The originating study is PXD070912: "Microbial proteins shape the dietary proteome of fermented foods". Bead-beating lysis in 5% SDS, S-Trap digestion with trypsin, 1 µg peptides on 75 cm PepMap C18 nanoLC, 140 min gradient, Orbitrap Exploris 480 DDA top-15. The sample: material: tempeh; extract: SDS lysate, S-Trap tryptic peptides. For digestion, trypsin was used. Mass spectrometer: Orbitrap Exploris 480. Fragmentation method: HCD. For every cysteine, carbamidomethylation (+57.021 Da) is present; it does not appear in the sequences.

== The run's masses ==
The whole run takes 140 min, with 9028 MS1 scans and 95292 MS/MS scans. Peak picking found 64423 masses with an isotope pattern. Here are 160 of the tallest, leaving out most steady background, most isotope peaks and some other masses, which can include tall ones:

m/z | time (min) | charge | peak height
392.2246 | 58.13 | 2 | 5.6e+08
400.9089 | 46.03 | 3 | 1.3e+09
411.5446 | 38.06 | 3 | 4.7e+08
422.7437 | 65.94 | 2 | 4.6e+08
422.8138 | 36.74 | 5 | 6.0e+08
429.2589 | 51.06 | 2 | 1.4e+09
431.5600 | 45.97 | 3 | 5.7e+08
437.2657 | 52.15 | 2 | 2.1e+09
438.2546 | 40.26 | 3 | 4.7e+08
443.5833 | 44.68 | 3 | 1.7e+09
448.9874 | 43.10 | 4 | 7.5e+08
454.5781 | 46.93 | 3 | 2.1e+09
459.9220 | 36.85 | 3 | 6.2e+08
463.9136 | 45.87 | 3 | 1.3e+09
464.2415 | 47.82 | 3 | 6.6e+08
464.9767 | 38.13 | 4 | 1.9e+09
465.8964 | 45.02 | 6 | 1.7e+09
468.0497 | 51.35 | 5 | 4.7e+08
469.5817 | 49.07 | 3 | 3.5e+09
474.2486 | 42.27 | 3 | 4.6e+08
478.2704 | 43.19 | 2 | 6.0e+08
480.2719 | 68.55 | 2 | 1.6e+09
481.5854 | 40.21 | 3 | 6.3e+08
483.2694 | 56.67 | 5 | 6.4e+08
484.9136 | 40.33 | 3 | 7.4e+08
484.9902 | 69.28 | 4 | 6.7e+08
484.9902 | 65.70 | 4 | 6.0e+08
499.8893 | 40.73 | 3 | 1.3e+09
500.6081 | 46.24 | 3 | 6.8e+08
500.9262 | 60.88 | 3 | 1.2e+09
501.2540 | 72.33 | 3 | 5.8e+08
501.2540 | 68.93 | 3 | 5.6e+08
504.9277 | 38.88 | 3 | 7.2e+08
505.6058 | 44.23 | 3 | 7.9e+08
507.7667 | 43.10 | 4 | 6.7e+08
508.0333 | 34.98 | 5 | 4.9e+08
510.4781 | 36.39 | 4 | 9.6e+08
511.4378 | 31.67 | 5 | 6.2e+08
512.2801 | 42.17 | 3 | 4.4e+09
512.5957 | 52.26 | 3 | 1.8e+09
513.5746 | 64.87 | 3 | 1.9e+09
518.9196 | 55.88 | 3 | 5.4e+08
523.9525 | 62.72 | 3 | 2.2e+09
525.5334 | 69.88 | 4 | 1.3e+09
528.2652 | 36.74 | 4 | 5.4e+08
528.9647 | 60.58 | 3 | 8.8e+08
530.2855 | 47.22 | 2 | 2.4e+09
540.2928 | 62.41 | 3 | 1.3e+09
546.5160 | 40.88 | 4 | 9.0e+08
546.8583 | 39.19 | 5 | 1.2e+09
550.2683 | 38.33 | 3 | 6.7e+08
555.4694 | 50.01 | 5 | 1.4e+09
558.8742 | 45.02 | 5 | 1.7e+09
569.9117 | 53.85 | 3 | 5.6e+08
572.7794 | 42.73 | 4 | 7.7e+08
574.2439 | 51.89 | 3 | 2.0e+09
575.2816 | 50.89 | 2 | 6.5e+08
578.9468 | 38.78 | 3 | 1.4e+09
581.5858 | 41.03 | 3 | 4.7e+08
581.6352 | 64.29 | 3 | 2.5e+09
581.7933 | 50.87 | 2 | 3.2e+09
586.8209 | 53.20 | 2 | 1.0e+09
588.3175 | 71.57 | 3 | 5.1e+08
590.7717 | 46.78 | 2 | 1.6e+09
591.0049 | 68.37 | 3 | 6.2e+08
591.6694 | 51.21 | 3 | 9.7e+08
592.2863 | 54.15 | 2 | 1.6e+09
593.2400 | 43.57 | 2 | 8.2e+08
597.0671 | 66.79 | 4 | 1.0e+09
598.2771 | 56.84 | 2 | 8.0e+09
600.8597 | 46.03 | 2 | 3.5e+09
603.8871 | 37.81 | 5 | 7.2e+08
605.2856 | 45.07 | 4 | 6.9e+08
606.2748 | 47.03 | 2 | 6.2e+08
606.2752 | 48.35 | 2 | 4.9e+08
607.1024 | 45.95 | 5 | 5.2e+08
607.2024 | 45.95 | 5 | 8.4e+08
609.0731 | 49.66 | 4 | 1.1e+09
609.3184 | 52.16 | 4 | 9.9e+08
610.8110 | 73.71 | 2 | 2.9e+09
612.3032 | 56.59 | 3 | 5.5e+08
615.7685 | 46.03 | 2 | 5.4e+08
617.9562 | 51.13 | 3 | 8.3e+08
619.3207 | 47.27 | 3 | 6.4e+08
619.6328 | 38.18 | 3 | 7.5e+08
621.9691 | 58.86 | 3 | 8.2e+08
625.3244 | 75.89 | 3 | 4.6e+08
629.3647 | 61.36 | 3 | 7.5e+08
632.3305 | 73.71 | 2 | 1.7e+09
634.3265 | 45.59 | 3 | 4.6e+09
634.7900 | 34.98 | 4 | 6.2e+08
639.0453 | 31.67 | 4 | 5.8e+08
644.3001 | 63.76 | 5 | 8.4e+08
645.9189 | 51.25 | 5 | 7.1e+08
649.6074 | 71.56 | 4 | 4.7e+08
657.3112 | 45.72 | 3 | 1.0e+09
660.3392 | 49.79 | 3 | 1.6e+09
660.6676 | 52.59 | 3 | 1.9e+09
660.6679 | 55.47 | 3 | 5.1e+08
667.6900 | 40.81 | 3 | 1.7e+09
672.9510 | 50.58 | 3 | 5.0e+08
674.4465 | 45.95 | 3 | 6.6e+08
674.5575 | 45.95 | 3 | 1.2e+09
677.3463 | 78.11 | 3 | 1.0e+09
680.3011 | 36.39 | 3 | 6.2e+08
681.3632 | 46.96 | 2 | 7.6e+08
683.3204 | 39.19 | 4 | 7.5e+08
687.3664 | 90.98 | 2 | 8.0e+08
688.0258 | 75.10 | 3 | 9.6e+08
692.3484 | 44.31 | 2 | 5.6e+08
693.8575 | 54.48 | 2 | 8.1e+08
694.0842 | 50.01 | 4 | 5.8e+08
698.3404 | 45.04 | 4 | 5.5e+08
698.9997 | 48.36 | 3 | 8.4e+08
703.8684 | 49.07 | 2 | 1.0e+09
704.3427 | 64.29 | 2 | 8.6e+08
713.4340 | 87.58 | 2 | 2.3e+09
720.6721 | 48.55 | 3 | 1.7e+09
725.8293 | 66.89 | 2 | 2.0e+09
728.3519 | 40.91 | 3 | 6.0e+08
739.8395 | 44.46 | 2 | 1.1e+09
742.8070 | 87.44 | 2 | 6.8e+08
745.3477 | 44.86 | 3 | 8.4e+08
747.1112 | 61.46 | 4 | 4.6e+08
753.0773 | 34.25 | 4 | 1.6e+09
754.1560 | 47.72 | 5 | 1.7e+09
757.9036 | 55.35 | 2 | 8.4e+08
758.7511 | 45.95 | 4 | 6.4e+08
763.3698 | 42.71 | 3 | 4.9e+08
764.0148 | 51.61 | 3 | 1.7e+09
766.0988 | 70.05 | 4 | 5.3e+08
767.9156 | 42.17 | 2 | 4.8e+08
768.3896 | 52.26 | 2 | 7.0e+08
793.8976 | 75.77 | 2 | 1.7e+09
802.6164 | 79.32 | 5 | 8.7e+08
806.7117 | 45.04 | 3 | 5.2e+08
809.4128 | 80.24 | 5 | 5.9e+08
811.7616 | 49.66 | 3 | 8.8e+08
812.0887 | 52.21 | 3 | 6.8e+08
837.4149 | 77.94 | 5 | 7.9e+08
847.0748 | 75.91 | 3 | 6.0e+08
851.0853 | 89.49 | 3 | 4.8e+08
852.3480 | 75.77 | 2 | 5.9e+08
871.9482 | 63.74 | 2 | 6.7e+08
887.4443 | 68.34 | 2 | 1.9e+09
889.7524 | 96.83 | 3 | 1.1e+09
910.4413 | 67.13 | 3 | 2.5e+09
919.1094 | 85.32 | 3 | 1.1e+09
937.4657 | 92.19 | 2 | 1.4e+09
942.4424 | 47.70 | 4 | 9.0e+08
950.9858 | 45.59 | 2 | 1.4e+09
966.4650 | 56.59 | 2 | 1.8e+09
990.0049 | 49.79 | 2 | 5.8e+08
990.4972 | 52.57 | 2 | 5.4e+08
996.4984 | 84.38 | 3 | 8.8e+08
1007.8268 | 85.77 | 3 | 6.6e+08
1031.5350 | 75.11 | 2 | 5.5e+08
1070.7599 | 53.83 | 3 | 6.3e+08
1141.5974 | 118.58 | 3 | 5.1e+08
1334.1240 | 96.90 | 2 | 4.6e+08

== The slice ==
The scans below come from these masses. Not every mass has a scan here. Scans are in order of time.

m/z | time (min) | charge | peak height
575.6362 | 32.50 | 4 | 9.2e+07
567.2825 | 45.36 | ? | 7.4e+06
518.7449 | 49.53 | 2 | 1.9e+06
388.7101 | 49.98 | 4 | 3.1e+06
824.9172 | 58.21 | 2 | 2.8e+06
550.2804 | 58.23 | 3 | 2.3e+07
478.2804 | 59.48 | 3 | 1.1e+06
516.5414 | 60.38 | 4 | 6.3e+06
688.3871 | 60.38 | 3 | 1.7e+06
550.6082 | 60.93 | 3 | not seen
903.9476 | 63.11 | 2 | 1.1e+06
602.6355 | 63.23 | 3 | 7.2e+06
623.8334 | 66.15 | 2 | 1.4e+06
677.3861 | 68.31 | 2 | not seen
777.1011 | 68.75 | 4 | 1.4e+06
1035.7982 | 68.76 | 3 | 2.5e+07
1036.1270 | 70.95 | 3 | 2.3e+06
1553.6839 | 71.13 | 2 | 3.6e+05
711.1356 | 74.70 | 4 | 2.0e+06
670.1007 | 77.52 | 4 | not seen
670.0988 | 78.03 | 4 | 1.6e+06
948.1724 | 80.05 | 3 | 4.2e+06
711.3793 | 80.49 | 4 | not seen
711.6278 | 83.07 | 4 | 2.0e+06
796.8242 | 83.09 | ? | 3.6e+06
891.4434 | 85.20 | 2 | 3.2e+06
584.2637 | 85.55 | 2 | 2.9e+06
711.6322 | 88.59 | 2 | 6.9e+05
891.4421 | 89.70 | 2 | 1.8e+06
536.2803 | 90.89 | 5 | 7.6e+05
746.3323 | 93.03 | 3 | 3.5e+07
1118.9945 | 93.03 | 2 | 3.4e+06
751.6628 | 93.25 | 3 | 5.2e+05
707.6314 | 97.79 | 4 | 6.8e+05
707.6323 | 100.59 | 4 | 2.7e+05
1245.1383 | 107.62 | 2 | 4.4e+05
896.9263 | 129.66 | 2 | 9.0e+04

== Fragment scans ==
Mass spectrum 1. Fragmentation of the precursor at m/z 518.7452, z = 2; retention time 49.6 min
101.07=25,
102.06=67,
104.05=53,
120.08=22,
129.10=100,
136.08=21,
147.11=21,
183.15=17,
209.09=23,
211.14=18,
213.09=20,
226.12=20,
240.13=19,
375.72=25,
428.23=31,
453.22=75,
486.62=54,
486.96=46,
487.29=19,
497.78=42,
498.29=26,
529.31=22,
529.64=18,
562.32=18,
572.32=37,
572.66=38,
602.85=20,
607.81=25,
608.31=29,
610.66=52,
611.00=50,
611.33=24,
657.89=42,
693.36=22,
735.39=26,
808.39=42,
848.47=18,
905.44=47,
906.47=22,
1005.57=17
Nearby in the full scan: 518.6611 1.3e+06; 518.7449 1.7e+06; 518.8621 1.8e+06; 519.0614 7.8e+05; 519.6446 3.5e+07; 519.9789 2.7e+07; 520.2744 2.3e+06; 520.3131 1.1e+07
Peak labels: y1 +K at 147.11, y6 at 562.32, y7 +M at 693.36, y8 +D at 808.39, y9 +P at 905.44, y9^2 at 453.22, y1-H2O at 129.10, y5-H2O at 487.29, M immonium at 104.05
Likeliest peptide: MPDMGSVTAK (near certain)

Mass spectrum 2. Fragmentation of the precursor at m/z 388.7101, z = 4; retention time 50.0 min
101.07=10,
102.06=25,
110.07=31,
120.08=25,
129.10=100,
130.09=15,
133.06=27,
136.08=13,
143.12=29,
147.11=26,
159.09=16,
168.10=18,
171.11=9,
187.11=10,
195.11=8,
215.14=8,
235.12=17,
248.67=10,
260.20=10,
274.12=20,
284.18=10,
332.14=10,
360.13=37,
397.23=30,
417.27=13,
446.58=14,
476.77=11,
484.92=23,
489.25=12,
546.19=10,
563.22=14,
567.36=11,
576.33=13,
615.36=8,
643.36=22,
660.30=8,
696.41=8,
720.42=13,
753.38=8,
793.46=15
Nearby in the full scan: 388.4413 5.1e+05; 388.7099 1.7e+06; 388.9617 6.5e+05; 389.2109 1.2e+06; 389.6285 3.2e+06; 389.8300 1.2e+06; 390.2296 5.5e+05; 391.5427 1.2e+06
Peak labels: y1 +K at 147.11, y2 +L at 260.20, y4^2 +HV at 248.67, y5 +A at 567.36, y5^2 at 284.18, y6 +E at 696.41, y7 +P at 793.46, y7^2 at 397.23, y10^2 +KET at 576.33, y11^3 +W at 446.58, y12^3 +D at 484.92, y1-H2O at 129.10, y1-NH3 at 130.09, a2 at 187.11, E immonium at 102.06, H immonium at 110.07, W immonium at 159.09
Likeliest peptide: VDWKETPEAHVLK (near certain)

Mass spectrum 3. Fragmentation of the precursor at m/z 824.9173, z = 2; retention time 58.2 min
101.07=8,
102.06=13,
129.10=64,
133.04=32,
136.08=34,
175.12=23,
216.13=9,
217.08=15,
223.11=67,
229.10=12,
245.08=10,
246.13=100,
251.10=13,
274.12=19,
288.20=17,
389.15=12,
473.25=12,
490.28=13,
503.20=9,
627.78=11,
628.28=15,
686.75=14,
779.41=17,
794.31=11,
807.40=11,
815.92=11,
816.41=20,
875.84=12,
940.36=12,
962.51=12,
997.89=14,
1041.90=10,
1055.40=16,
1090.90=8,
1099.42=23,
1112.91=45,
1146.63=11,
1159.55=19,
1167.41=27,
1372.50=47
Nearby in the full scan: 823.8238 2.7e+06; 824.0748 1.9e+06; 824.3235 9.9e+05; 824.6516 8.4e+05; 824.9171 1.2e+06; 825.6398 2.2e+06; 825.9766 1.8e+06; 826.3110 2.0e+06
Peak labels: y1 +R at 175.12, y4 +PAF at 490.28, y9 at 962.51, y11 +AI at 1146.63, b4 at 503.20, b11 at 1159.55, y4-NH3 at 473.25, prec-H2O^2 at 815.92, prec-NH3^2 at 816.41, C(cam) immonium at 133.04
Likeliest peptide: ACRDAISANSIPAFR (very likely)

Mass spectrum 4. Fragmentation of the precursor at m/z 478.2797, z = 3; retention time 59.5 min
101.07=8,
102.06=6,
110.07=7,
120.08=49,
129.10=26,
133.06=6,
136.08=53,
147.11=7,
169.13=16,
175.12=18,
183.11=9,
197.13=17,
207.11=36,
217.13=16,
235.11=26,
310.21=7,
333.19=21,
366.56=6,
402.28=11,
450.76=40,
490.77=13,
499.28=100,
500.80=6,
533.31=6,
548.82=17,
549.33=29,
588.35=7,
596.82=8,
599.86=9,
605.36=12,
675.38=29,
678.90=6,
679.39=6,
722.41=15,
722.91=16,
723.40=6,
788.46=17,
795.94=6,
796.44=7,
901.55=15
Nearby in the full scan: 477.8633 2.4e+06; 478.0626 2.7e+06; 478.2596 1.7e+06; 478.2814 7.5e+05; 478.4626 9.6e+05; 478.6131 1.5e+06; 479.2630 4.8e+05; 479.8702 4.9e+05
Peak labels: y1 +K at 147.11, y3 +VR at 402.28, y5 +AD at 588.35, y6 +S at 675.38, y7 +L at 788.46, y8 +L at 901.55, y10^2 +PV at 549.33, y10^3 at 366.56, y11^2 +T at 599.86, b2 +YA at 235.11, y1-H2O at 129.10, a2 at 207.11, int(PVL) at 310.21, Y immonium at 136.08
Likeliest peptide: YATPVLLSADVRK (near certain)

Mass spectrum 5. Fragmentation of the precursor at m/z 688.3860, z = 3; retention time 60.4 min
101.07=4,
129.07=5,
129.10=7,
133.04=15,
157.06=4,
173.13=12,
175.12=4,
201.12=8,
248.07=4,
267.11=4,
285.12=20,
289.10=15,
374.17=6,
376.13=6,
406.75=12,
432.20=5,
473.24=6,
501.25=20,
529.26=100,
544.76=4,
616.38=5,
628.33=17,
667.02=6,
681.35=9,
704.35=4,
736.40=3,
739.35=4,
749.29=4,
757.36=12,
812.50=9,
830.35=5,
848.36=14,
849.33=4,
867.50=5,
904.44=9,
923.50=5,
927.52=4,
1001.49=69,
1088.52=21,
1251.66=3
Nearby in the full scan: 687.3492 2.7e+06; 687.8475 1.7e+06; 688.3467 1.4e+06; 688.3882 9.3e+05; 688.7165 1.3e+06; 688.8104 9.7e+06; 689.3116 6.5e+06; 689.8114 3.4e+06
Peak labels: y1 +R at 175.12, y5 at 616.38, y7 +PV at 812.50, y7^2 at 406.75, y15^2 at 867.50, b2 +TV at 201.12, b11 at 1251.66, y16-NH3^2 at 923.50, a2 at 173.13
Likeliest peptide: TVEPIKEEPLDPVAEKLR (very likely)

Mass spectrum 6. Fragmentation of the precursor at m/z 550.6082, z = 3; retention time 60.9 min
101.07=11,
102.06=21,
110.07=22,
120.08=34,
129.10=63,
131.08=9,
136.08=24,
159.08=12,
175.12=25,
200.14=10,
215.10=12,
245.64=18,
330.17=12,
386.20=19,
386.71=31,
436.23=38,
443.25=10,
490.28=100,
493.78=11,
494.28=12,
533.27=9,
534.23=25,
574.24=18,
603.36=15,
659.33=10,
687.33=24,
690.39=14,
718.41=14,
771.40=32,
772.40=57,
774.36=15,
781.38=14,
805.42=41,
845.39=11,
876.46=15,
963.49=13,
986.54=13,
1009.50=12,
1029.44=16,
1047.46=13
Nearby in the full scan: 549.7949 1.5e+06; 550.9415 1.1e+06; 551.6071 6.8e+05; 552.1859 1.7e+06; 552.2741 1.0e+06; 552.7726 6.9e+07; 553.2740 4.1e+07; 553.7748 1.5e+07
Compared with scan 3, the neutral mass is about 0.98 Da heavier. Recurring here: scan 3's y1 and y4. Shifted by that mass: that scan's y9 to 963.49.
Peak labels: y1 +R at 175.12, y4 +PAF at 490.28, y4^2 at 245.64, y5 +I at 603.36, y6 +S at 690.39, y7 +N[Deamidated] at 805.42, y8 +A at 876.46, y9 +S at 963.49, b5 at 574.24, b6 +I at 687.33, b7 +S at 774.36, b8 +A at 845.39, b10 +N[Deamidated]S at 1047.46, y14-NH3^2 at 781.38, b10-H2O at 1029.44, a6 at 659.33, int(SA-CO) at 131.08, int(SA) at 159.08, F immonium at 120.08
Likeliest peptide: ACRDAISAN[Deamidated]SIPAFR (near certain)

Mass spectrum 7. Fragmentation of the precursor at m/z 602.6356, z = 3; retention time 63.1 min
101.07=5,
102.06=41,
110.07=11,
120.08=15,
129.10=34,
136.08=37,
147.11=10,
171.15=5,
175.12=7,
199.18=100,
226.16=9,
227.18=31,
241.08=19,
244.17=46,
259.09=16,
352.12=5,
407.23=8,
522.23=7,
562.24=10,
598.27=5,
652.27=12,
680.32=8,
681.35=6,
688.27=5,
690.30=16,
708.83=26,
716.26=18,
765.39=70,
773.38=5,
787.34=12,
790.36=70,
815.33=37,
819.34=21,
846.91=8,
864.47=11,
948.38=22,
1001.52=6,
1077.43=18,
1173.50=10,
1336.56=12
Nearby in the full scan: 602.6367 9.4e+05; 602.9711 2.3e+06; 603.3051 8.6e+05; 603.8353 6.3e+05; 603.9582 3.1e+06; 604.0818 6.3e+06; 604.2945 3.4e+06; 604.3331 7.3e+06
Peak labels: y1 +K at 147.11, y2 +P at 244.17, y3 +Y at 407.23, y7 at 765.39, y8 +V at 864.47, y9 +H at 1001.52, y13^2 at 680.32, y14^2 +G at 708.83, y15^2 +Y at 790.36, y16^2 +I at 846.91, b2 +II at 227.18, y1-H2O at 129.10, y2-H2O at 226.16, a2 at 199.18, int(PGGFY) at 522.23, E immonium at 102.06, H immonium at 110.07, F immonium at 120.08, Y immonium at 136.08
Likeliest peptide: IIYGGGDEHVPGGFYPK (near certain)

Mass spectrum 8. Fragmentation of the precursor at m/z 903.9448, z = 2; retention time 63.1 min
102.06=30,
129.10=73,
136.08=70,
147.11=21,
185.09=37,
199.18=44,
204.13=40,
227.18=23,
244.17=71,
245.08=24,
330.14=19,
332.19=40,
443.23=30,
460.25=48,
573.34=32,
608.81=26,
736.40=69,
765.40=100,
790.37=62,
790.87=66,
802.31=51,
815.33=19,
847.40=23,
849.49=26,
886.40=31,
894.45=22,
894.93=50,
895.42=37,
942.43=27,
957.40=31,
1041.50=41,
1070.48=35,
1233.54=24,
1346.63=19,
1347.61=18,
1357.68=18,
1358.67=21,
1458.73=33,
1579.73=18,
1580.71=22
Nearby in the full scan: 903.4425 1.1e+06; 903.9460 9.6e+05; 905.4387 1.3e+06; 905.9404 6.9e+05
Peak labels: y1 +K at 147.11, y2 +P at 244.17, y7 at 765.40, y15 at 1579.73, y15^2 at 790.37, b2 +II at 227.18, b9 at 942.43, b10 +V at 1041.50, y1-H2O at 129.10, a2 at 199.18, prec-NH3^2 at 894.93, E immonium at 102.06, Y immonium at 136.08, y15^2 isotope at 790.87
Likeliest peptide: IIYGGGDEHVPGGFYPK at M+1 (likely)

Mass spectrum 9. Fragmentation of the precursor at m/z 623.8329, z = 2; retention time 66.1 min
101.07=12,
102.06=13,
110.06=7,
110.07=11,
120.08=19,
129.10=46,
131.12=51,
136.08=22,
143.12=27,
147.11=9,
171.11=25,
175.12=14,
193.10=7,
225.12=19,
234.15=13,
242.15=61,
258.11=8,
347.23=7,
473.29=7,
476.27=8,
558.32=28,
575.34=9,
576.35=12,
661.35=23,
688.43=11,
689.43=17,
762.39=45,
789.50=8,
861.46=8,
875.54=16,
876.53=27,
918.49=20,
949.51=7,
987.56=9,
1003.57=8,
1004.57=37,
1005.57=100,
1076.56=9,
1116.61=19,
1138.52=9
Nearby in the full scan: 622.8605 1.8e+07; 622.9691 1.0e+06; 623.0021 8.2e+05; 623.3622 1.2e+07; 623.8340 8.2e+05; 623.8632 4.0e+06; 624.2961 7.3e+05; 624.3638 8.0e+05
Peak labels: y1 +R at 175.12, y7 at 661.35, y8 +T at 762.39, y9 +V at 861.46, y10 +G at 918.49, y12 +AS at 1076.56, b2 +GL at 171.11, b3 +A at 242.15, a2 at 143.12
Likeliest peptide: GLASGVTGMAGLGR (near certain)
Probable co-eluting peptide: LQESVIVEISK (2+), giving y1 at 147.11, y2 at 234.15, y3 at 347.23, y4 at 476.27, y5 at 575.34, y6 at 688.43, y9 at 1003.57

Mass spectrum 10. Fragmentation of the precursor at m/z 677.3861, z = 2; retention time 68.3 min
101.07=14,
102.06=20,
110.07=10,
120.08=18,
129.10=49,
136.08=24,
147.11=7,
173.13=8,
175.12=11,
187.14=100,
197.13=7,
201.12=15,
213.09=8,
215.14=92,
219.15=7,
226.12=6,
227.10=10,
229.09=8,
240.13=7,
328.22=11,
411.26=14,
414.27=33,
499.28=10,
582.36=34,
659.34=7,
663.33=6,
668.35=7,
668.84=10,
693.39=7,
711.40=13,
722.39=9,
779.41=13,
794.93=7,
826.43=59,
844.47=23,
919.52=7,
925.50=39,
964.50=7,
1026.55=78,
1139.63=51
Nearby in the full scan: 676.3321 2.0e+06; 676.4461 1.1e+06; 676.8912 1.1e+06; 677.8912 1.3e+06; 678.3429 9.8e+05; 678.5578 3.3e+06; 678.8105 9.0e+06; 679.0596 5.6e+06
Peak labels: y1 +K at 147.11, y4 +PGL at 414.27, y6 +PA at 582.36, y7 +E at 711.40, y8 +D at 826.43, y9 +V at 925.50, y10 +T at 1026.55, y11 +I at 1139.63, b2 +TI at 215.14, b3 +I at 328.22, y1-H2O at 129.10, y7-H2O at 693.39, b2-H2O at 197.13, b4-H2O at 411.26, a2 at 187.14, int(TV-CO) at 173.13, int(TV) at 201.12, int(APG) at 226.12, int(EP) at 227.10, E immonium at 102.06
Likeliest peptide: TIITVDEPAPGLK (near certain)

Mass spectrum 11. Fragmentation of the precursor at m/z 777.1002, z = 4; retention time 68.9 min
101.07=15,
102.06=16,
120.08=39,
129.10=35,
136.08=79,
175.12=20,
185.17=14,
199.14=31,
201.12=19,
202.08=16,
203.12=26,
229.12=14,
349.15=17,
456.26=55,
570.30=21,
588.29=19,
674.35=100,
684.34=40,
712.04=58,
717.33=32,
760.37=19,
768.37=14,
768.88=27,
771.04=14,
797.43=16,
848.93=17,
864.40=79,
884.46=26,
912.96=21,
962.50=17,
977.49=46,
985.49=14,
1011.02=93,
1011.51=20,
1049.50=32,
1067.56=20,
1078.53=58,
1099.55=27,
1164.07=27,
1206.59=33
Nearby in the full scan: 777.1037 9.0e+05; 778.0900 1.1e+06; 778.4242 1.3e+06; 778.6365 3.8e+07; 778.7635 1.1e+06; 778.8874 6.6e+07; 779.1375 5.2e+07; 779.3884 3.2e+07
Peak labels: y1 +R at 175.12, y4 +PPS at 456.26, y5 +N at 570.30, y6 +N at 684.34, y7 +I at 797.43, y8 +S at 884.46, y10 +NT at 1099.55, E immonium at 102.06, Y immonium at 136.08
Likeliest peptide: GSYSYGTSYGAPYGTTYETNTSINNPPSR (very likely)

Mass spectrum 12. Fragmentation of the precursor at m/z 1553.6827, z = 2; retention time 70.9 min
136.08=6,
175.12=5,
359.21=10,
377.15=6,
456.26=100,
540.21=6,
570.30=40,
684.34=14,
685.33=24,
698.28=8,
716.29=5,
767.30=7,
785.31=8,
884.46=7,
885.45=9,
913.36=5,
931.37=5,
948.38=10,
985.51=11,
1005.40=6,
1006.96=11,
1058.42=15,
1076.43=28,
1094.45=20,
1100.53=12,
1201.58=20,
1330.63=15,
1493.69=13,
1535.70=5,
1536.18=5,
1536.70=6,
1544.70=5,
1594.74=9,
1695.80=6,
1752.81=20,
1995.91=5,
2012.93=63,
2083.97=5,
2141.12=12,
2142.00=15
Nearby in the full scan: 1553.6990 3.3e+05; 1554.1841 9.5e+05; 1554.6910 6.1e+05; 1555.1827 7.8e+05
Compared with scan 11, this peptide measures about 0.98 Da heavier. Shared peaks include that scan's y1, y4, y5, y6 and y8. Moved by the same mass: that scan's y10 to 1100.53.
Peak labels: y1 +R at 175.12, y3 +PS at 359.21, y4 +P at 456.26, y5 +N at 570.30, y6 +N at 684.34, y8 +SI at 884.46, y9 +T at 985.51, y10 +N[Deamidated] at 1100.53, y11 +T at 1201.58, y12 +E at 1330.63, y13 +Y at 1493.69, y14 +T at 1594.74, y15 +T at 1695.80, y16 +G at 1752.81, y18 +PY at 2012.93, y18^2 at 1006.96, y19 +A at 2083.97, b7 at 716.29, b11 at 1094.45, y18-NH3 at 1995.91, b4-H2O at 377.15, b5-H2O at 540.21, b7-H2O at 698.28, b8-H2O at 785.31, b9-H2O at 948.38, b10-H2O at 1005.40, b11-H2O at 1076.43, prec-H2O^2 at 1544.70, Y immonium at 136.08
Likeliest peptide: GSYSYGTSYGAPYGTTYETN[Deamidated]TSINNPPSR (very likely)

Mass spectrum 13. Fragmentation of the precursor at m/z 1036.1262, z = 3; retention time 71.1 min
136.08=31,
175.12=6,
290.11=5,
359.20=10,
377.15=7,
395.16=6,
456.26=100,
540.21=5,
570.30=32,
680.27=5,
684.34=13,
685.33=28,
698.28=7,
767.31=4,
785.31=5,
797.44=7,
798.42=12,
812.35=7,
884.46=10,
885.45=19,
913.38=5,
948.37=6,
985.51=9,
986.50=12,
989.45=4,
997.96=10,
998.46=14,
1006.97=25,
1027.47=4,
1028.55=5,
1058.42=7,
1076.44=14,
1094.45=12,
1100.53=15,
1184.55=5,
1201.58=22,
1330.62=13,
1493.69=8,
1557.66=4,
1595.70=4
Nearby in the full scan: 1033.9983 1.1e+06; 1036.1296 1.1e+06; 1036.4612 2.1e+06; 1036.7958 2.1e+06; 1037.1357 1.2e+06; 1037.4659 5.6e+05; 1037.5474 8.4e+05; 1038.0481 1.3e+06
The same neutral mass as scan 12, in a different charge state and at about the same time. A modification may sit on another residue here, which would move the fragments between the two sites. Recurring here: that scan's y3, y4, y5, y10, y11, y12, y13 and y18^2.
Peak labels: y1 +R at 175.12, y3 +PS at 359.20, y4 +P at 456.26, y5 +N at 570.30, y6 +N[Deamidated] at 685.33, y7 +I at 798.42, y8 +S at 885.45, y9 +T at 986.50, y10 +N at 1100.53, y11 +T at 1201.58, y12 +E at 1330.62, y13 +Y at 1493.69, y18^2 at 1006.97, b4 at 395.16, b11 at 1094.45, y11-NH3 at 1184.55, y18-H2O^2 at 997.96, y18-NH3^2 at 998.46, b3-H2O at 290.11, b4-H2O at 377.15, b5-H2O at 540.21, b7-H2O at 698.28, b8-H2O at 785.31, b9-H2O at 948.37, b11-H2O at 1076.44, Y immonium at 136.08
Likeliest peptide: GSYSYGTSYGAPYGTTYETNTSIN[Deamidated]NPPSR (likely); else GSYSYGTSYGAPYGTTYETN[Deamidated]TSINNPPSR (long shot)
Localization is not certain.

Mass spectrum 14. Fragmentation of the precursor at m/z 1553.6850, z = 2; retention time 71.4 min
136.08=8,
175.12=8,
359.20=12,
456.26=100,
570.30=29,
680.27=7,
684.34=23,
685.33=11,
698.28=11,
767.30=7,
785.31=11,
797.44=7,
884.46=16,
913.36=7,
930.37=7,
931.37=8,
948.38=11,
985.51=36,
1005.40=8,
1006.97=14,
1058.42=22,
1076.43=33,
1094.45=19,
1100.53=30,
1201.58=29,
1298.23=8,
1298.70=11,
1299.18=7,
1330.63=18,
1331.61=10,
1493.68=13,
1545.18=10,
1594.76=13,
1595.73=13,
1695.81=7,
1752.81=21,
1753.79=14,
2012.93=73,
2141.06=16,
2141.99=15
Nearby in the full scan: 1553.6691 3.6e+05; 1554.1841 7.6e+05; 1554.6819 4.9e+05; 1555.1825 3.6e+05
Same precursor as scan 12. Shared peaks include scan 12's y11, y12, y13, y14, y15, y16, y18 and y18^2.
Peak labels: y1 +R at 175.12, y3 +PS at 359.20, y4 +P at 456.26, y5 +N at 570.30, y6 +N at 684.34, y7 +I at 797.44, y8 +S at 884.46, y9 +T at 985.51, y10 +N[Deamidated] at 1100.53, y11 +T at 1201.58, y12 +E at 1330.63, y13 +Y at 1493.68, y14 +T at 1594.76, y15 +T at 1695.81, y16 +G at 1752.81, y18 +PY at 2012.93, y18^2 at 1006.97, b11 at 1094.45, b7-H2O at 698.28, b8-H2O at 785.31, b9-H2O at 948.38, b10-H2O at 1005.40, b11-H2O at 1076.43, prec-NH3^2 at 1545.18, Y immonium at 136.08
Likeliest peptide: GSYSYGTSYGAPYGTTYETN[Deamidated]TSINNPPSR (near certain)

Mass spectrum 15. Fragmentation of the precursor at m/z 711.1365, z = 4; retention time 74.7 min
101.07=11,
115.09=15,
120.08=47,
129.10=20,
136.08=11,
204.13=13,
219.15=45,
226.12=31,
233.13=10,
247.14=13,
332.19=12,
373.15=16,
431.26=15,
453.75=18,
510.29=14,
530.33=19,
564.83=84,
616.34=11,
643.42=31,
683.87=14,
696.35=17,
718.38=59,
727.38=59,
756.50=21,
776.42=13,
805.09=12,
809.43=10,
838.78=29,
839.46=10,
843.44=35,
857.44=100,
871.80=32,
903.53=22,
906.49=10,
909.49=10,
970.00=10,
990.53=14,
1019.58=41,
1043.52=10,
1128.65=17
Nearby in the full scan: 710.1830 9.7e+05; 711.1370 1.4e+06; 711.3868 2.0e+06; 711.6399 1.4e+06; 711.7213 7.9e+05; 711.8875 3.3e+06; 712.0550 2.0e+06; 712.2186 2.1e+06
Peak labels: y2 +GK at 204.13, y3 +Q at 332.19, y4 +V at 431.26, y5 +V at 530.33, y6 +I at 643.42, y7 +I at 756.50, y8 +M[Oxidation] at 903.53, y10 +PQ at 1128.65, y10^2 at 564.83, b8 at 906.49, b8^2 at 453.75, b9 +L at 1019.58, b9^2 at 510.29, b12^2 +PSY at 683.87, b13^2 +S at 727.38, b15^2 +PY at 857.44, b17^2 +PQ at 970.00, b18^2 +M[Oxidation] at 1043.52, y1-H2O at 129.10, b13-H2O^2 at 718.38, int(PQ) at 226.12, int(PQM[Oxidation]) at 373.15, Q immonium at 101.07, Y immonium at 136.08
Likeliest peptide: TLNRNGLHLPSYSPYPQM[Oxidation]IIVVQGK (near certain)

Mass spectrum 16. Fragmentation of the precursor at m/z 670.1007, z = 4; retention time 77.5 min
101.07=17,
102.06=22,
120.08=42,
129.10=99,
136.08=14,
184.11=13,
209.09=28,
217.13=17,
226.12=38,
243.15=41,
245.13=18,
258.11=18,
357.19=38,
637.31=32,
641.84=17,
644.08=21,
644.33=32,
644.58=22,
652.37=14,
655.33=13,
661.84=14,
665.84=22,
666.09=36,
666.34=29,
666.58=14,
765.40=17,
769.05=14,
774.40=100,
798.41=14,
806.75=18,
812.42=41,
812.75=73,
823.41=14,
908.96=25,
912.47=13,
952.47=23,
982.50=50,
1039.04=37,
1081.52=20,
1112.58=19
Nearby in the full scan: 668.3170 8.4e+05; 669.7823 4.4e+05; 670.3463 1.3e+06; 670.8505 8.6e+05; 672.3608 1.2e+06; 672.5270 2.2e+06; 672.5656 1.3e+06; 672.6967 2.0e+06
Peak labels: y5 at 637.31, y6 +K at 765.40, y7 +F at 912.47, y15^2 at 908.96, y16^2 +F at 982.50, y16^3 at 655.33, y17^2 +L at 1039.04, y18^2 +F at 1112.58, y19^3 +P at 774.40, y20^3 +N at 812.42, b2 +NK at 243.15, b3 +N at 357.19, b2-NH3 at 226.12, prec-NH3^4 at 665.84, int(PF-CO) at 217.13, int(PF) at 245.13, Q immonium at 101.07, E immonium at 102.06, F immonium at 120.08, Y immonium at 136.08, prec-NH3^4 isotope at 666.09
Likeliest peptide: NKNPFLFGSNRFETLFKNQYGR (very likely)

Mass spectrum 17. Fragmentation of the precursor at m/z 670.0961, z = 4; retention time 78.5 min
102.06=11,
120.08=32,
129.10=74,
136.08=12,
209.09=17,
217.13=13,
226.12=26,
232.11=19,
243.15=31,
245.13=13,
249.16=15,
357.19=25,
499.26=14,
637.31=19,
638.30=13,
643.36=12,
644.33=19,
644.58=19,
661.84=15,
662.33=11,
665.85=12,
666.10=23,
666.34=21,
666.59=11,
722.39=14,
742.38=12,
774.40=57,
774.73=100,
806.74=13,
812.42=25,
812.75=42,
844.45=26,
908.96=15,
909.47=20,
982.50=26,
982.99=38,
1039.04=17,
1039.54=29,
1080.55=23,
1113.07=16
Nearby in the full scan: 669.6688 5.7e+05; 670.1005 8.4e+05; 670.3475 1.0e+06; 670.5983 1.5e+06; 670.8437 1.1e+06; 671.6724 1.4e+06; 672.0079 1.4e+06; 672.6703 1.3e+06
The same precursor as scan 16. Shared peaks include scan 16's b2, b3, y5, y15^2, y16^2, y17^2, y19^3 and y20^3.
Peak labels: y5 at 637.31, y15^2 at 908.96, y16^2 +F at 982.50, y17^2 +L at 1039.04, y19^3 +PF at 774.40, y20^3 +N at 812.42, b2 +NK at 243.15, b3 +N at 357.19, b2-NH3 at 226.12, E immonium at 102.06, F immonium at 120.08, Y immonium at 136.08, y19^3 isotope at 774.73, y15^2 isotope at 909.47, y16^2 isotope at 982.99, y17^2 isotope at 1039.54
Likeliest peptide: NKNPFLFGSNRFETLFKNQYGR (very likely)

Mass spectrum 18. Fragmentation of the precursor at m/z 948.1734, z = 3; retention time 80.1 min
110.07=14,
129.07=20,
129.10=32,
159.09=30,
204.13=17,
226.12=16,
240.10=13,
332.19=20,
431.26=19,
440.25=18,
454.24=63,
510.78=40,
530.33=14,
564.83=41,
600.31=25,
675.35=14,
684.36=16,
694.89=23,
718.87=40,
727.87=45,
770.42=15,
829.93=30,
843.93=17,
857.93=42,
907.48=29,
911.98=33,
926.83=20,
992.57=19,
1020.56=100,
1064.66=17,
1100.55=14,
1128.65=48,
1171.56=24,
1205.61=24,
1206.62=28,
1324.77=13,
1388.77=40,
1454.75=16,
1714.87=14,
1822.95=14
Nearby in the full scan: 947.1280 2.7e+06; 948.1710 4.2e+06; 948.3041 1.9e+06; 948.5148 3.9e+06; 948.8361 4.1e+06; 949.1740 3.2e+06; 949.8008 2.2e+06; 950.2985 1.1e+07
Against scan 15, this peptide measures about 0.98 Da heavier. The peaks in common include that scan's y2, y3, y4, y5, y10 and y10^2. Shifted by that mass, divided by the ion's charge: scan 15's b8 to 907.48, b8^2 to 454.24, b9 to 1020.56, b9^2 to 510.78, b12^2 to 684.36.
Peak labels: y2 +GK at 204.13, y3 +Q at 332.19, y4 +V at 431.26, y5 +V at 530.33, y10 at 1128.65, y10^2 at 564.83, y12 +PY at 1388.77, y12^2 at 694.89, y16 at 1822.95, y16^2 at 911.98, b5 at 600.31, b7 +GL at 770.42, b8 +H at 907.48, b8^2 at 454.24, b9 +L at 1020.56, b9^2 at 510.78, b12^2 +PSY at 684.36, b13 +S at 1454.75, b13^2 at 727.87, b15 +PY at 1714.87, b15^2 at 857.93, b19^2 at 1100.55, b21^2 +IV at 1206.62, y1-H2O at 129.10, y12-CH4SO at 1324.77, b12-H2O^2 at 675.35, b13-H2O^2 at 718.87, a9 at 992.57, prec-CH4SO^3 at 926.83, int(PQ) at 226.12, H immonium at 110.07
Likeliest peptide: TLNRN[Deamidated]GLHLPSYSPYPQM[Oxidation]IIVVQGK (very likely); else TLN[Deamidated]RNGLHLPSYSPYPQM[Oxidation]IIVVQGK (long shot)
Localization is not certain.

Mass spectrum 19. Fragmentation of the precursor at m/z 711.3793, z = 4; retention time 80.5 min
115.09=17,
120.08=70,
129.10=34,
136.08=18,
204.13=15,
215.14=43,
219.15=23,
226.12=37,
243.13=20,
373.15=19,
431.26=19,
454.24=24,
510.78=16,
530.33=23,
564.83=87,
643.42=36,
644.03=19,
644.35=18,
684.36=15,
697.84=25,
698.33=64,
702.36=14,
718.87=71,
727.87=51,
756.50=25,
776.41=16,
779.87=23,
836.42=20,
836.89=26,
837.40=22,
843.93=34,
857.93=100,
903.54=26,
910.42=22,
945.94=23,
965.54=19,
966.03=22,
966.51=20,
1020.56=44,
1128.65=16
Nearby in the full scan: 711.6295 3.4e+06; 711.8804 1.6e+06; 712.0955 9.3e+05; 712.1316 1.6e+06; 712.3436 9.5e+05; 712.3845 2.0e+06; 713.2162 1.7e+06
The same neutral mass as scan 18, in a different charge state and at about the same time. Recurring here: that scan's b12^2, b13^2, b15^2, y2, y4, y5, y10 and y10^2.
Peak labels: y2 +GK at 204.13, y4 +VQ at 431.26, y5 +V at 530.33, y6 +I at 643.42, y7 +I at 756.50, y8 +M[Oxidation] at 903.54, y10 +PQ at 1128.65, y10^2 at 564.83, b2 +TL at 215.14, b8^2 at 454.24, b9 +L at 1020.56, b9^2 at 510.78, b12^2 +PSY at 684.36, b13^2 +S at 727.87, b14^2 +P at 776.41, b15^2 +Y at 857.93, y1-H2O at 129.10, b13-H2O^2 at 718.87, int(PQ) at 226.12, int(PQM[Oxidation]) at 373.15, Y immonium at 136.08
Likeliest peptide: TLNRN[Deamidated]GLHLPSYSPYPQM[Oxidation]IIVVQGK (very likely); else TLN[Deamidated]RNGLHLPSYSPYPQM[Oxidation]IIVVQGK (long shot)
Localization is not certain.

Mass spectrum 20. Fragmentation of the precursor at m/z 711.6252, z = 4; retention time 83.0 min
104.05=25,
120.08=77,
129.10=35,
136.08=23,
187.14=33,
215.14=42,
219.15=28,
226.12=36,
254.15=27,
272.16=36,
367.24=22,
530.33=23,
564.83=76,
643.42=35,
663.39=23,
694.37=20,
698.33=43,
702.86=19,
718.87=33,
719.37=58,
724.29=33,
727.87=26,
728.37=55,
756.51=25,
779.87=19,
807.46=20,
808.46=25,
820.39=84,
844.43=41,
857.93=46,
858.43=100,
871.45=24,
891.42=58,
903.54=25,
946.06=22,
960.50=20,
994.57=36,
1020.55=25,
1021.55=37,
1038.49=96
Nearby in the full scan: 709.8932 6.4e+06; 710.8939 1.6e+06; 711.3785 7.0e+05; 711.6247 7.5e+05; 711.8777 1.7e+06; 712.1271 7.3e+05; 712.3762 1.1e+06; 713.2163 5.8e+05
Relative to scan 18, the neutral mass is about 0.97 Da heavier. The peaks in common include that scan's y5 and y10^2. Moved by the same mass, divided by the ion's charge: that scan's b9 to 1021.55, b13^2 to 728.37, b15^2 to 858.43.
Peak labels: y5 at 530.33, y6 +I at 643.42, y7 +I at 756.51, y8 +M[Oxidation] at 903.54, y10^2 +PQ at 564.83, b2 +TL at 215.14, b9 at 1021.55, b13^2 at 728.37, b15^2 +PY at 858.43, y1-H2O at 129.10, b8-NH3 at 891.42, b13-H2O^2 at 719.37, a2 at 187.14, int(PQ) at 226.12, M immonium at 104.05, Y immonium at 136.08
Likeliest peptide: TLN[Deamidated]RN[Deamidated]GLHLPSYSPYPQM[Oxidation]IIVVQGK (likely); else TLNR[Deamidated]N[Deamidated]GLHLPSYSPYPQM[Oxidation]IIVVQGK (long shot)
Localization is not certain.

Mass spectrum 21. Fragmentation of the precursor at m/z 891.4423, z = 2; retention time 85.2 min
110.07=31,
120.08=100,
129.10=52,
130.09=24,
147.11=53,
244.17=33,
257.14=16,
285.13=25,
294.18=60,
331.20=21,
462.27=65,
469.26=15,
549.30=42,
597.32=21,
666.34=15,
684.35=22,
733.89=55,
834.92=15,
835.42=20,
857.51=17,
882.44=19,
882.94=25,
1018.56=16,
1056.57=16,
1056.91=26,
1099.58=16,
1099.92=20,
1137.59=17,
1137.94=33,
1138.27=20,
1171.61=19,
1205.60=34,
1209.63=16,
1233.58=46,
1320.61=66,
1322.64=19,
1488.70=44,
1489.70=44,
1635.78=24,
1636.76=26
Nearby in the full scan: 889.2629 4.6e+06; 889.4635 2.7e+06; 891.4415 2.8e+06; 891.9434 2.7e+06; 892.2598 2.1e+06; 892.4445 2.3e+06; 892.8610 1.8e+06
Peak labels: y1 +K at 147.11, y2 +F at 294.18, y4 +PA at 462.27, y5 +S at 549.30, y13^2 at 733.89, y15^2 +SD at 834.92, b11 at 1233.58, b12 +S at 1320.61, b14 +PA at 1488.70, b15 +F at 1635.78, y1-H2O at 129.10, y1-NH3 at 130.09, prec-H2O^2 at 882.44, prec-NH3^2 at 882.94, F immonium at 120.08, y15^2 isotope at 835.42, b14 isotope at 1489.70
Likeliest peptide: [Acetyl]-ASDGSEEFRLVSPAFK (very likely)

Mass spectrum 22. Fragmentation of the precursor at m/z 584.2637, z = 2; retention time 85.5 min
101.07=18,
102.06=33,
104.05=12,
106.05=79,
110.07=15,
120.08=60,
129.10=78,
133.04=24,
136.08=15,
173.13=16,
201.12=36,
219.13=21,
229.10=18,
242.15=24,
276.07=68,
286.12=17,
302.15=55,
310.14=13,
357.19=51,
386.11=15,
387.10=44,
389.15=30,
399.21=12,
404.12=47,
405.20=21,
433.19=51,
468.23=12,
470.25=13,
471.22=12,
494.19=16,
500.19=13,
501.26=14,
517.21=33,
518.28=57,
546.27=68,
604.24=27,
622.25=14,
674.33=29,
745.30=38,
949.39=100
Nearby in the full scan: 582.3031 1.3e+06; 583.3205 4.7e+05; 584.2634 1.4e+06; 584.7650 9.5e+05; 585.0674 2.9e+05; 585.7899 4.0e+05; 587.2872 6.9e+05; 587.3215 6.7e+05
Peak labels: y1 +S at 106.05, y2 +L at 219.13, y4 +CD at 494.19, y5 +Q at 622.25, b3 +FGP at 302.15, b4 +M at 433.19, b5 +I at 546.27, b6 +Q at 674.33, b8 +CD at 949.39, y2-H2O at 201.12, y5-H2O at 604.24, a4 at 405.20, a5 at 518.28, int(IQ) at 242.15, int(CD) at 276.07, int(GPM) at 286.12, int(CDL) at 389.15, int(GPMI) at 399.21, int(QCD) at 404.12, int(IQCD) at 517.21, int(PMIQCD) at 745.30, Q immonium at 101.07, M immonium at 104.05, F immonium at 120.08, C(cam) immonium at 133.04
Likeliest peptide: FGPMIQCDLS (near certain)

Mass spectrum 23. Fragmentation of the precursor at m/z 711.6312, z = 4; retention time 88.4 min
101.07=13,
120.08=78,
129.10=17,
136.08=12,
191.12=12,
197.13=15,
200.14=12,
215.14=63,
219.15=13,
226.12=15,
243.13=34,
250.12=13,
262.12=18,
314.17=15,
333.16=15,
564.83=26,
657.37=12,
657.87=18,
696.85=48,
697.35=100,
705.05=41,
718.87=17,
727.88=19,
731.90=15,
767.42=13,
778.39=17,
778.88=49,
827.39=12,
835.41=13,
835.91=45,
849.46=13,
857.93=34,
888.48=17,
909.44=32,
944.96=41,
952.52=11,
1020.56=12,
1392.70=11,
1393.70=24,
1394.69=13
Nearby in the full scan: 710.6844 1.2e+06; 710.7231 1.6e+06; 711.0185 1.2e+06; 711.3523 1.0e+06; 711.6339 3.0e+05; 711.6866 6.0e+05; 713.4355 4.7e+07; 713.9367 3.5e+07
Peak labels: no ion series assigned
Likeliest peptide: no reliable match

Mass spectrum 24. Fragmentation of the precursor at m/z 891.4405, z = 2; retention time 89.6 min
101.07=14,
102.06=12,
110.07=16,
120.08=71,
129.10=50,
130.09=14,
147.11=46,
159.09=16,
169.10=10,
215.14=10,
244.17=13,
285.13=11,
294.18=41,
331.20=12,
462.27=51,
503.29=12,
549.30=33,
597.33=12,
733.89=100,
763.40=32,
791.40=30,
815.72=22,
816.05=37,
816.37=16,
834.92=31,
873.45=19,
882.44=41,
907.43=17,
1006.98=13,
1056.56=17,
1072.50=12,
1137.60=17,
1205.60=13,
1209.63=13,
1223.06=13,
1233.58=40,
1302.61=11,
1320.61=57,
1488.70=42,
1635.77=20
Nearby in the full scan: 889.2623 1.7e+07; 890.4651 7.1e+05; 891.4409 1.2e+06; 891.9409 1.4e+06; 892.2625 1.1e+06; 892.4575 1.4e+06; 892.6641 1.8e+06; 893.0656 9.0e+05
The same precursor as scan 21, but 4 min later. Shared peaks include scan 21's b14, b15, y1, y2, y4, y5, y13^2 and y15^2.
Peak labels: y1 +K at 147.11, y2 +F at 294.18, y4 +PA at 462.27, y5 +S at 549.30, y13^2 at 733.89, y14^2 +D at 791.40, y15^2 +S at 834.92, b11 at 1233.58, b12 +S at 1320.61, b14 +PA at 1488.70, b15 +F at 1635.77, y1-H2O at 129.10, y1-NH3 at 130.09, prec-H2O^2 at 882.44, int(PA) at 169.10, E immonium at 102.06, F immonium at 120.08
Likeliest peptide: [Acetyl]-ASDGSEEFRLVSPAFK (near certain)

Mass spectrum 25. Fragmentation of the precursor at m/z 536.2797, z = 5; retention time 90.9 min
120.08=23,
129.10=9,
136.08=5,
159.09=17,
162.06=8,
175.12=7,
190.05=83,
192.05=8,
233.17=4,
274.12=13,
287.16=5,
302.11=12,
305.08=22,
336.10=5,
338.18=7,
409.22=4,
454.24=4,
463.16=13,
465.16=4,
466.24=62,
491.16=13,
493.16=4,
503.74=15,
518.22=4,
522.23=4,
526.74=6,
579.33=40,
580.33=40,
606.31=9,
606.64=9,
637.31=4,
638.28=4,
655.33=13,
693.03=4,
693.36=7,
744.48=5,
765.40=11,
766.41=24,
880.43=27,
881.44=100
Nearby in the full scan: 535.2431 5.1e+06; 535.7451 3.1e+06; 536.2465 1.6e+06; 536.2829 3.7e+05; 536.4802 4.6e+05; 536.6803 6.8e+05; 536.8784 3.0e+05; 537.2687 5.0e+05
The same neutral mass as scan 16, in a different charge state, but 13 min later. Recurring here: scan 16's y5, y6 and y16^3.
Peak labels: y1 +R at 175.12, y5 at 637.31, y6 +K at 765.40, y15^3 at 606.31, y16^3 +F at 655.33, y17^3 +L at 693.03, b4 at 454.24, F immonium at 120.08, Y immonium at 136.08, y17^3 isotope at 693.36
Likeliest peptide: NKNPFLFGSNRFETLFKNQYGR (very likely)

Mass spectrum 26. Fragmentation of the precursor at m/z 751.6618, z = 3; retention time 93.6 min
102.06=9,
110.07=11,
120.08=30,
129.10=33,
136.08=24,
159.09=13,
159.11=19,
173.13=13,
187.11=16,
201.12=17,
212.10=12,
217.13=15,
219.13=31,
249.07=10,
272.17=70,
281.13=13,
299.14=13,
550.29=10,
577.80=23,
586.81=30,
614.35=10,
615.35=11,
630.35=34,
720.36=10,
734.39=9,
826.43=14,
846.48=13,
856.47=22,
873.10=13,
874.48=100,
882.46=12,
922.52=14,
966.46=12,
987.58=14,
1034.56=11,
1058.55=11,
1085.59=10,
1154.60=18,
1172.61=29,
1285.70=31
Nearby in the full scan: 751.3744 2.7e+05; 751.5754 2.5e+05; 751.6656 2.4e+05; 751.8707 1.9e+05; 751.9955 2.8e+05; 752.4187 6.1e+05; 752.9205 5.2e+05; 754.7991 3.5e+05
Peak labels: y2 +PR at 272.17, b4^2 at 281.13, F immonium at 120.08, W immonium at 159.09
Likeliest peptide: SRDW[Oxidation]CDPSSPFTDLWDPR (long shot); else SRDWCDPSSPFTDLW[Oxidation]DPR (long shot); else SRDWCDP[Oxidation]SSPFTDLWDPR (long shot); else SRDWCDPSSP[Oxidation]FTDLWDPR (long shot)
Localization is not certain.

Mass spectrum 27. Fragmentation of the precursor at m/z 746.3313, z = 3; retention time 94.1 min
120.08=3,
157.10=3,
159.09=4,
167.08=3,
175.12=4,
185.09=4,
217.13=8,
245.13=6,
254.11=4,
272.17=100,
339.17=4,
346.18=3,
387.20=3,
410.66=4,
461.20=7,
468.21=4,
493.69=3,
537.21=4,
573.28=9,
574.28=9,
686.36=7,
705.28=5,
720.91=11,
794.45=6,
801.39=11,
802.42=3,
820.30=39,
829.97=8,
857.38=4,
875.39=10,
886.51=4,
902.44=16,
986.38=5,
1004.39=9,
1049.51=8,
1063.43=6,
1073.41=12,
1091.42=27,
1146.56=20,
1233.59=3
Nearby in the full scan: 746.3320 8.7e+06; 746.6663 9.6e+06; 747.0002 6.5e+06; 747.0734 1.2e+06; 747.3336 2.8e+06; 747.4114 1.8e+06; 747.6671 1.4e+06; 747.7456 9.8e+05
Peak labels: y1 +R at 175.12, y2 +P at 272.17, y3 +D at 387.20, y4 +W at 573.28, y5 +L at 686.36, y6 +D at 801.39, y7 +T at 902.44, y8 +F at 1049.51, y9 +P at 1146.56, y10 +S at 1233.59, b5 at 705.28, b6 +D at 820.30, b6^2 at 410.66, b8 +PS at 1004.39, b9 +S at 1091.42, b8-H2O at 986.38, b8-H2O^2 at 493.69, b9-H2O at 1073.41, b9-H2O^2 at 537.21, a9 at 1063.43, int(PS-CO) at 157.10, int(PS-H2O) at 167.08, int(PS) at 185.09, int(PF-CO) at 217.13, int(PF) at 245.13, int(PFT) at 346.18, int(PFTD) at 461.20, int(PFTDL) at 574.28, F immonium at 120.08, W immonium at 159.09
Likeliest peptide: SRDWCDPSSPFTDLWDPR (near certain)

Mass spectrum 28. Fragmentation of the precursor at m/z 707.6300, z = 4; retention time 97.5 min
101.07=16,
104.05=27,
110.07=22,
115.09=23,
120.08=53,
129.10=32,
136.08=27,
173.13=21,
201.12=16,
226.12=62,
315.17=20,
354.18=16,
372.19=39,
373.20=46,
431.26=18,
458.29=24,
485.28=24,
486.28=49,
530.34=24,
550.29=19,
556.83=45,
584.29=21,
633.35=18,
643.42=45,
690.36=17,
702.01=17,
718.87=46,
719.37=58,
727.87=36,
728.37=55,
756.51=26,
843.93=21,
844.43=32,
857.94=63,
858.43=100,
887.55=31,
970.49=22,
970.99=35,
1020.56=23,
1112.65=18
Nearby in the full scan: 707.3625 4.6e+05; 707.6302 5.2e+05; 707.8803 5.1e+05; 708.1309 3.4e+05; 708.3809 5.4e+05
Peak labels: y4 at 431.26, y5 +V at 530.34, y6 +I at 643.42, y7 +I at 756.51, y8 +M at 887.55, y10 +PQ at 1112.65, y10^2 at 556.83, b4 at 485.28, b9 at 1020.56, b13^2 at 727.87, b15^2 +PY at 857.94, b17^2 +PQ at 970.49, y1-H2O at 129.10, y3-NH3 at 315.17, b13-H2O^2 at 718.87, b13-NH3^2 at 719.37, int(PQ) at 226.12, Q immonium at 101.07, M immonium at 104.05, H immonium at 110.07, Y immonium at 136.08, b13^2 isotope at 728.37, b15^2 isotope at 858.43, b17^2 isotope at 970.99
Likeliest peptide: TLNRN[Deamidated]GLHLPSYSPYPQMIIVVQGK at M+1 (very likely)

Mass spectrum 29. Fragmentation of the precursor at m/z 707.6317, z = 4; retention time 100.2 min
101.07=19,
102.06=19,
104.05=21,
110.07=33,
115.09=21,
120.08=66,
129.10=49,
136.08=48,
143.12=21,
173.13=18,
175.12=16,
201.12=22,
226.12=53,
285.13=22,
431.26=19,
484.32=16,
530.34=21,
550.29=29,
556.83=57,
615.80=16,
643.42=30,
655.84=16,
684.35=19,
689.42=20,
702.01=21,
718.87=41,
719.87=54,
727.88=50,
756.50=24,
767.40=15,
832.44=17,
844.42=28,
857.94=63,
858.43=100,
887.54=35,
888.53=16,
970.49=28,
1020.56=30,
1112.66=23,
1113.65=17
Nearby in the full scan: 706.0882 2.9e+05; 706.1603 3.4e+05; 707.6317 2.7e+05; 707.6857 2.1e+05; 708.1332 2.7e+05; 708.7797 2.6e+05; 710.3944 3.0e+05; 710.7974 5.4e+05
Peak labels: y4 at 431.26, y5 +V at 530.34, y6 +I at 643.42, y7 +I at 756.50, y8 +M at 887.54, y10 +PQ at 1112.66, y10^2 at 556.83, b9 at 1020.56, b12^2 +PSY at 684.35, b13^2 +S at 727.88, b15^2 +PY at 857.94, b17^2 +PQ at 970.49, b22^3 at 832.44, y1-H2O at 129.10, b13-H2O^2 at 718.87, b14-H2O^2 at 767.40, int(PQ) at 226.12, Q immonium at 101.07, M immonium at 104.05, H immonium at 110.07, Y immonium at 136.08, b15^2 isotope at 858.43
Likeliest peptide: TLN[Deamidated]RNGLHLPSYSPYPQMIIVVQGK at M+1 (very likely)

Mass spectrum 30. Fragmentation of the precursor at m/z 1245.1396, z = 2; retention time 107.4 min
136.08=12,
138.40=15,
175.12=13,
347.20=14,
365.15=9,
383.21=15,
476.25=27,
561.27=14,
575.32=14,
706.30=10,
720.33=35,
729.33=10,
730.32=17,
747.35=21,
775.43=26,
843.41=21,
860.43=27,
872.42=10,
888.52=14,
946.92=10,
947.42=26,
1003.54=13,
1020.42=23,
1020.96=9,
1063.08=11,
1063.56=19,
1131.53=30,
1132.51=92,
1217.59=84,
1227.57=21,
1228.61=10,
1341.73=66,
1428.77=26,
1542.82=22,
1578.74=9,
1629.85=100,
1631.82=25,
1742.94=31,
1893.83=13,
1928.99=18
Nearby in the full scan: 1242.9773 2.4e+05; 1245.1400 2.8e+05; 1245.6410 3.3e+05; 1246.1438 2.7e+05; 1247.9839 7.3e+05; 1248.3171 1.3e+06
Peak labels: y1 +R at 175.12, y3 +AT at 347.20, y4 +E at 476.25, y5 +V at 575.32, y7 +SL at 775.43, y8 +I at 888.52, y9 +D at 1003.54, y12 +PIQ at 1341.73, y13 +S at 1428.77, y14 +N at 1542.82, y15 +S at 1629.85, y16 +I at 1742.94, y17 +W at 1928.99, y19^2 +PV at 1063.08, b3 +YNS at 365.15, b5 +PV at 561.27, b6 +W at 747.35, b7 +I at 860.43, b6-H2O at 729.33, b6-NH3 at 730.32, b7-NH3 at 843.41, b11-H2O at 1227.57, int(PVW) at 383.21, Y immonium at 136.08
Likeliest peptide: YNSPVWISNSPIQDISLVEATR (near certain)

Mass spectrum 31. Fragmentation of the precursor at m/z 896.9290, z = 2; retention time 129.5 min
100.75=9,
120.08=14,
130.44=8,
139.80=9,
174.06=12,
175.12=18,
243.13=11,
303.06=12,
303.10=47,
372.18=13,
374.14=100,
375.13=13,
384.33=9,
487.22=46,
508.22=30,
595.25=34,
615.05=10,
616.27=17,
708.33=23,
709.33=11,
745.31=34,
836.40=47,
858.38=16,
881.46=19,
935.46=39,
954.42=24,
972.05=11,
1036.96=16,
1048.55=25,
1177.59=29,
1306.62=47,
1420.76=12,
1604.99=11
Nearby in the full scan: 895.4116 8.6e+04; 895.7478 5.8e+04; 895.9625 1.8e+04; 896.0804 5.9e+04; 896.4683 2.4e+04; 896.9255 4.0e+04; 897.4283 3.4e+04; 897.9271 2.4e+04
Peak labels: y1 +R at 175.12, y4 +DSM at 508.22, y5 +S at 595.25, y6 +L at 708.33, y7 +Q at 836.40, y8 +V at 935.46, y9 +L at 1048.55, y10 +E at 1177.59, y11 +E at 1306.62, b1 +[Acetyl]-M at 174.06, b2 +E at 303.10, b3 +A at 374.14, b4 +I at 487.22, b5 +E at 616.27, b6 +E at 745.31, b7 +L at 858.38, int(IE) at 243.13, int(IEE) at 372.18
Likeliest peptide: [Acetyl]-MEAIEELVQLSDSMR (near certain)

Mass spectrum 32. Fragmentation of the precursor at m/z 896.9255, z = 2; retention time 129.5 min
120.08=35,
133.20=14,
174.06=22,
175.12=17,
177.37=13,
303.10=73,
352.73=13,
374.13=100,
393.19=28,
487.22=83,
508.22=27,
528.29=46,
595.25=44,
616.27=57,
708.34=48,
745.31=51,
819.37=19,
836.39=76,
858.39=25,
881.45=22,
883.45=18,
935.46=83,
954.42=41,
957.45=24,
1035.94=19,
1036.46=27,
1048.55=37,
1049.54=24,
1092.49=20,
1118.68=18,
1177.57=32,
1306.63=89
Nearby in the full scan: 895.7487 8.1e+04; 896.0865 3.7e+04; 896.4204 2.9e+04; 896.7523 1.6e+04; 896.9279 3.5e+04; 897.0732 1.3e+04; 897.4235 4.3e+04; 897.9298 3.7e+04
Same precursor as scan 31 and at about the same time. The peaks in common include scan 31's y4, y5, y6, y7, y8, y9, y10 and y11.
Peak labels: y1 +R at 175.12, y3 +SM at 393.19, y4 +D at 508.22, y5 +S at 595.25, y6 +L at 708.34, y7 +Q at 836.39, y8 +V at 935.46, y9 +L at 1048.55, y10 +E at 1177.57, y11 +E at 1306.63, b1 +[Acetyl]-M at 174.06, b2 +E at 303.10, b3 +A at 374.13, b4 +I at 487.22, b5 +E at 616.27, b6 +E at 745.31, b7 +L at 858.39, b8 +V at 957.45, y7-NH3 at 819.37
Likeliest peptide: [Acetyl]-MEAIEELVQLSDSMR (near certain)

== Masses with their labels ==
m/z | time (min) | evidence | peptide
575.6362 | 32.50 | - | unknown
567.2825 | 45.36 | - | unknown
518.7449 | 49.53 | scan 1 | MPDMGSVTAK
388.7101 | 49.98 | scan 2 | VDWKETPEAHVLK
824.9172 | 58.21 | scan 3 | ACRDAISANSIPAFR
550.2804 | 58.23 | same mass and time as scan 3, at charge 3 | ACRDAISANSIPAFR
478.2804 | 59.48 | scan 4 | YATPVLLSADVRK
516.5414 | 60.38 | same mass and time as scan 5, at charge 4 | TVEPIKEEPLDPVAEKLR
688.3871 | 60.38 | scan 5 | TVEPIKEEPLDPVAEKLR
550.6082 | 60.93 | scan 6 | ACRDAISAN[Deamidated]SIPAFR
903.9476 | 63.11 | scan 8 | IIYGGGDEHVPGGFYPK at M+1 (uncertain)
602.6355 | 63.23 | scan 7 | IIYGGGDEHVPGGFYPK
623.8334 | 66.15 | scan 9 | GLASGVTGMAGLGR
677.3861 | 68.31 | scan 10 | TIITVDEPAPGLK
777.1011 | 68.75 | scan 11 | GSYSYGTSYGAPYGTTYETNTSINNPPSR
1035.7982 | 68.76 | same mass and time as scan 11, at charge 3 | GSYSYGTSYGAPYGTTYETNTSINNPPSR
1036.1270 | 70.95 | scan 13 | GSYSYGTSYGAPYGTTYETNTSIN[Deamidated]NPPSR (site uncertain)
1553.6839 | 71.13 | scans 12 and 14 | GSYSYGTSYGAPYGTTYETN[Deamidated]TSINNPPSR
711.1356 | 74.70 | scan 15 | TLNRNGLHLPSYSPYPQM[Oxidation]IIVVQGK
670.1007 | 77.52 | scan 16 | NKNPFLFGSNRFETLFKNQYGR
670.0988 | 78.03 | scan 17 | NKNPFLFGSNRFETLFKNQYGR
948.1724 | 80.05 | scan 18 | TLNRN[Deamidated]GLHLPSYSPYPQM[Oxidation]IIVVQGK (site uncertain)
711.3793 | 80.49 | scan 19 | TLNRN[Deamidated]GLHLPSYSPYPQM[Oxidation]IIVVQGK (site uncertain)
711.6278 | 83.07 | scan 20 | TLN[Deamidated]RN[Deamidated]GLHLPSYSPYPQM[Oxidation]IIVVQGK (uncertain)
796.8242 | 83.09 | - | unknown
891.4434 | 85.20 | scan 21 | [Acetyl]-ASDGSEEFRLVSPAFK
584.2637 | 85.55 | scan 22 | FGPMIQCDLS
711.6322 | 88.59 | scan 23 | unknown
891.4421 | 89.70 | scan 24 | [Acetyl]-ASDGSEEFRLVSPAFK
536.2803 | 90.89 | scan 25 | NKNPFLFGSNRFETLFKNQYGR
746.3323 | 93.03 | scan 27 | SRDWCDPSSPFTDLWDPR
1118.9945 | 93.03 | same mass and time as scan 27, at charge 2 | SRDWCDPSSPFTDLWDPR
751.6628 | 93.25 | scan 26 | SRDW[Oxidation]CDPSSPFTDLWDPR (only a guess)
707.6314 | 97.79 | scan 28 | TLNRN[Deamidated]GLHLPSYSPYPQMIIVVQGK at M+1
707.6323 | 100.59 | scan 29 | TLN[Deamidated]RNGLHLPSYSPYPQMIIVVQGK at M+1
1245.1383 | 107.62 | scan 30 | YNSPVWISNSPIQDISLVEATR
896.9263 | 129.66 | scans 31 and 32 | [Acetyl]-MEAIEELVQLSDSMR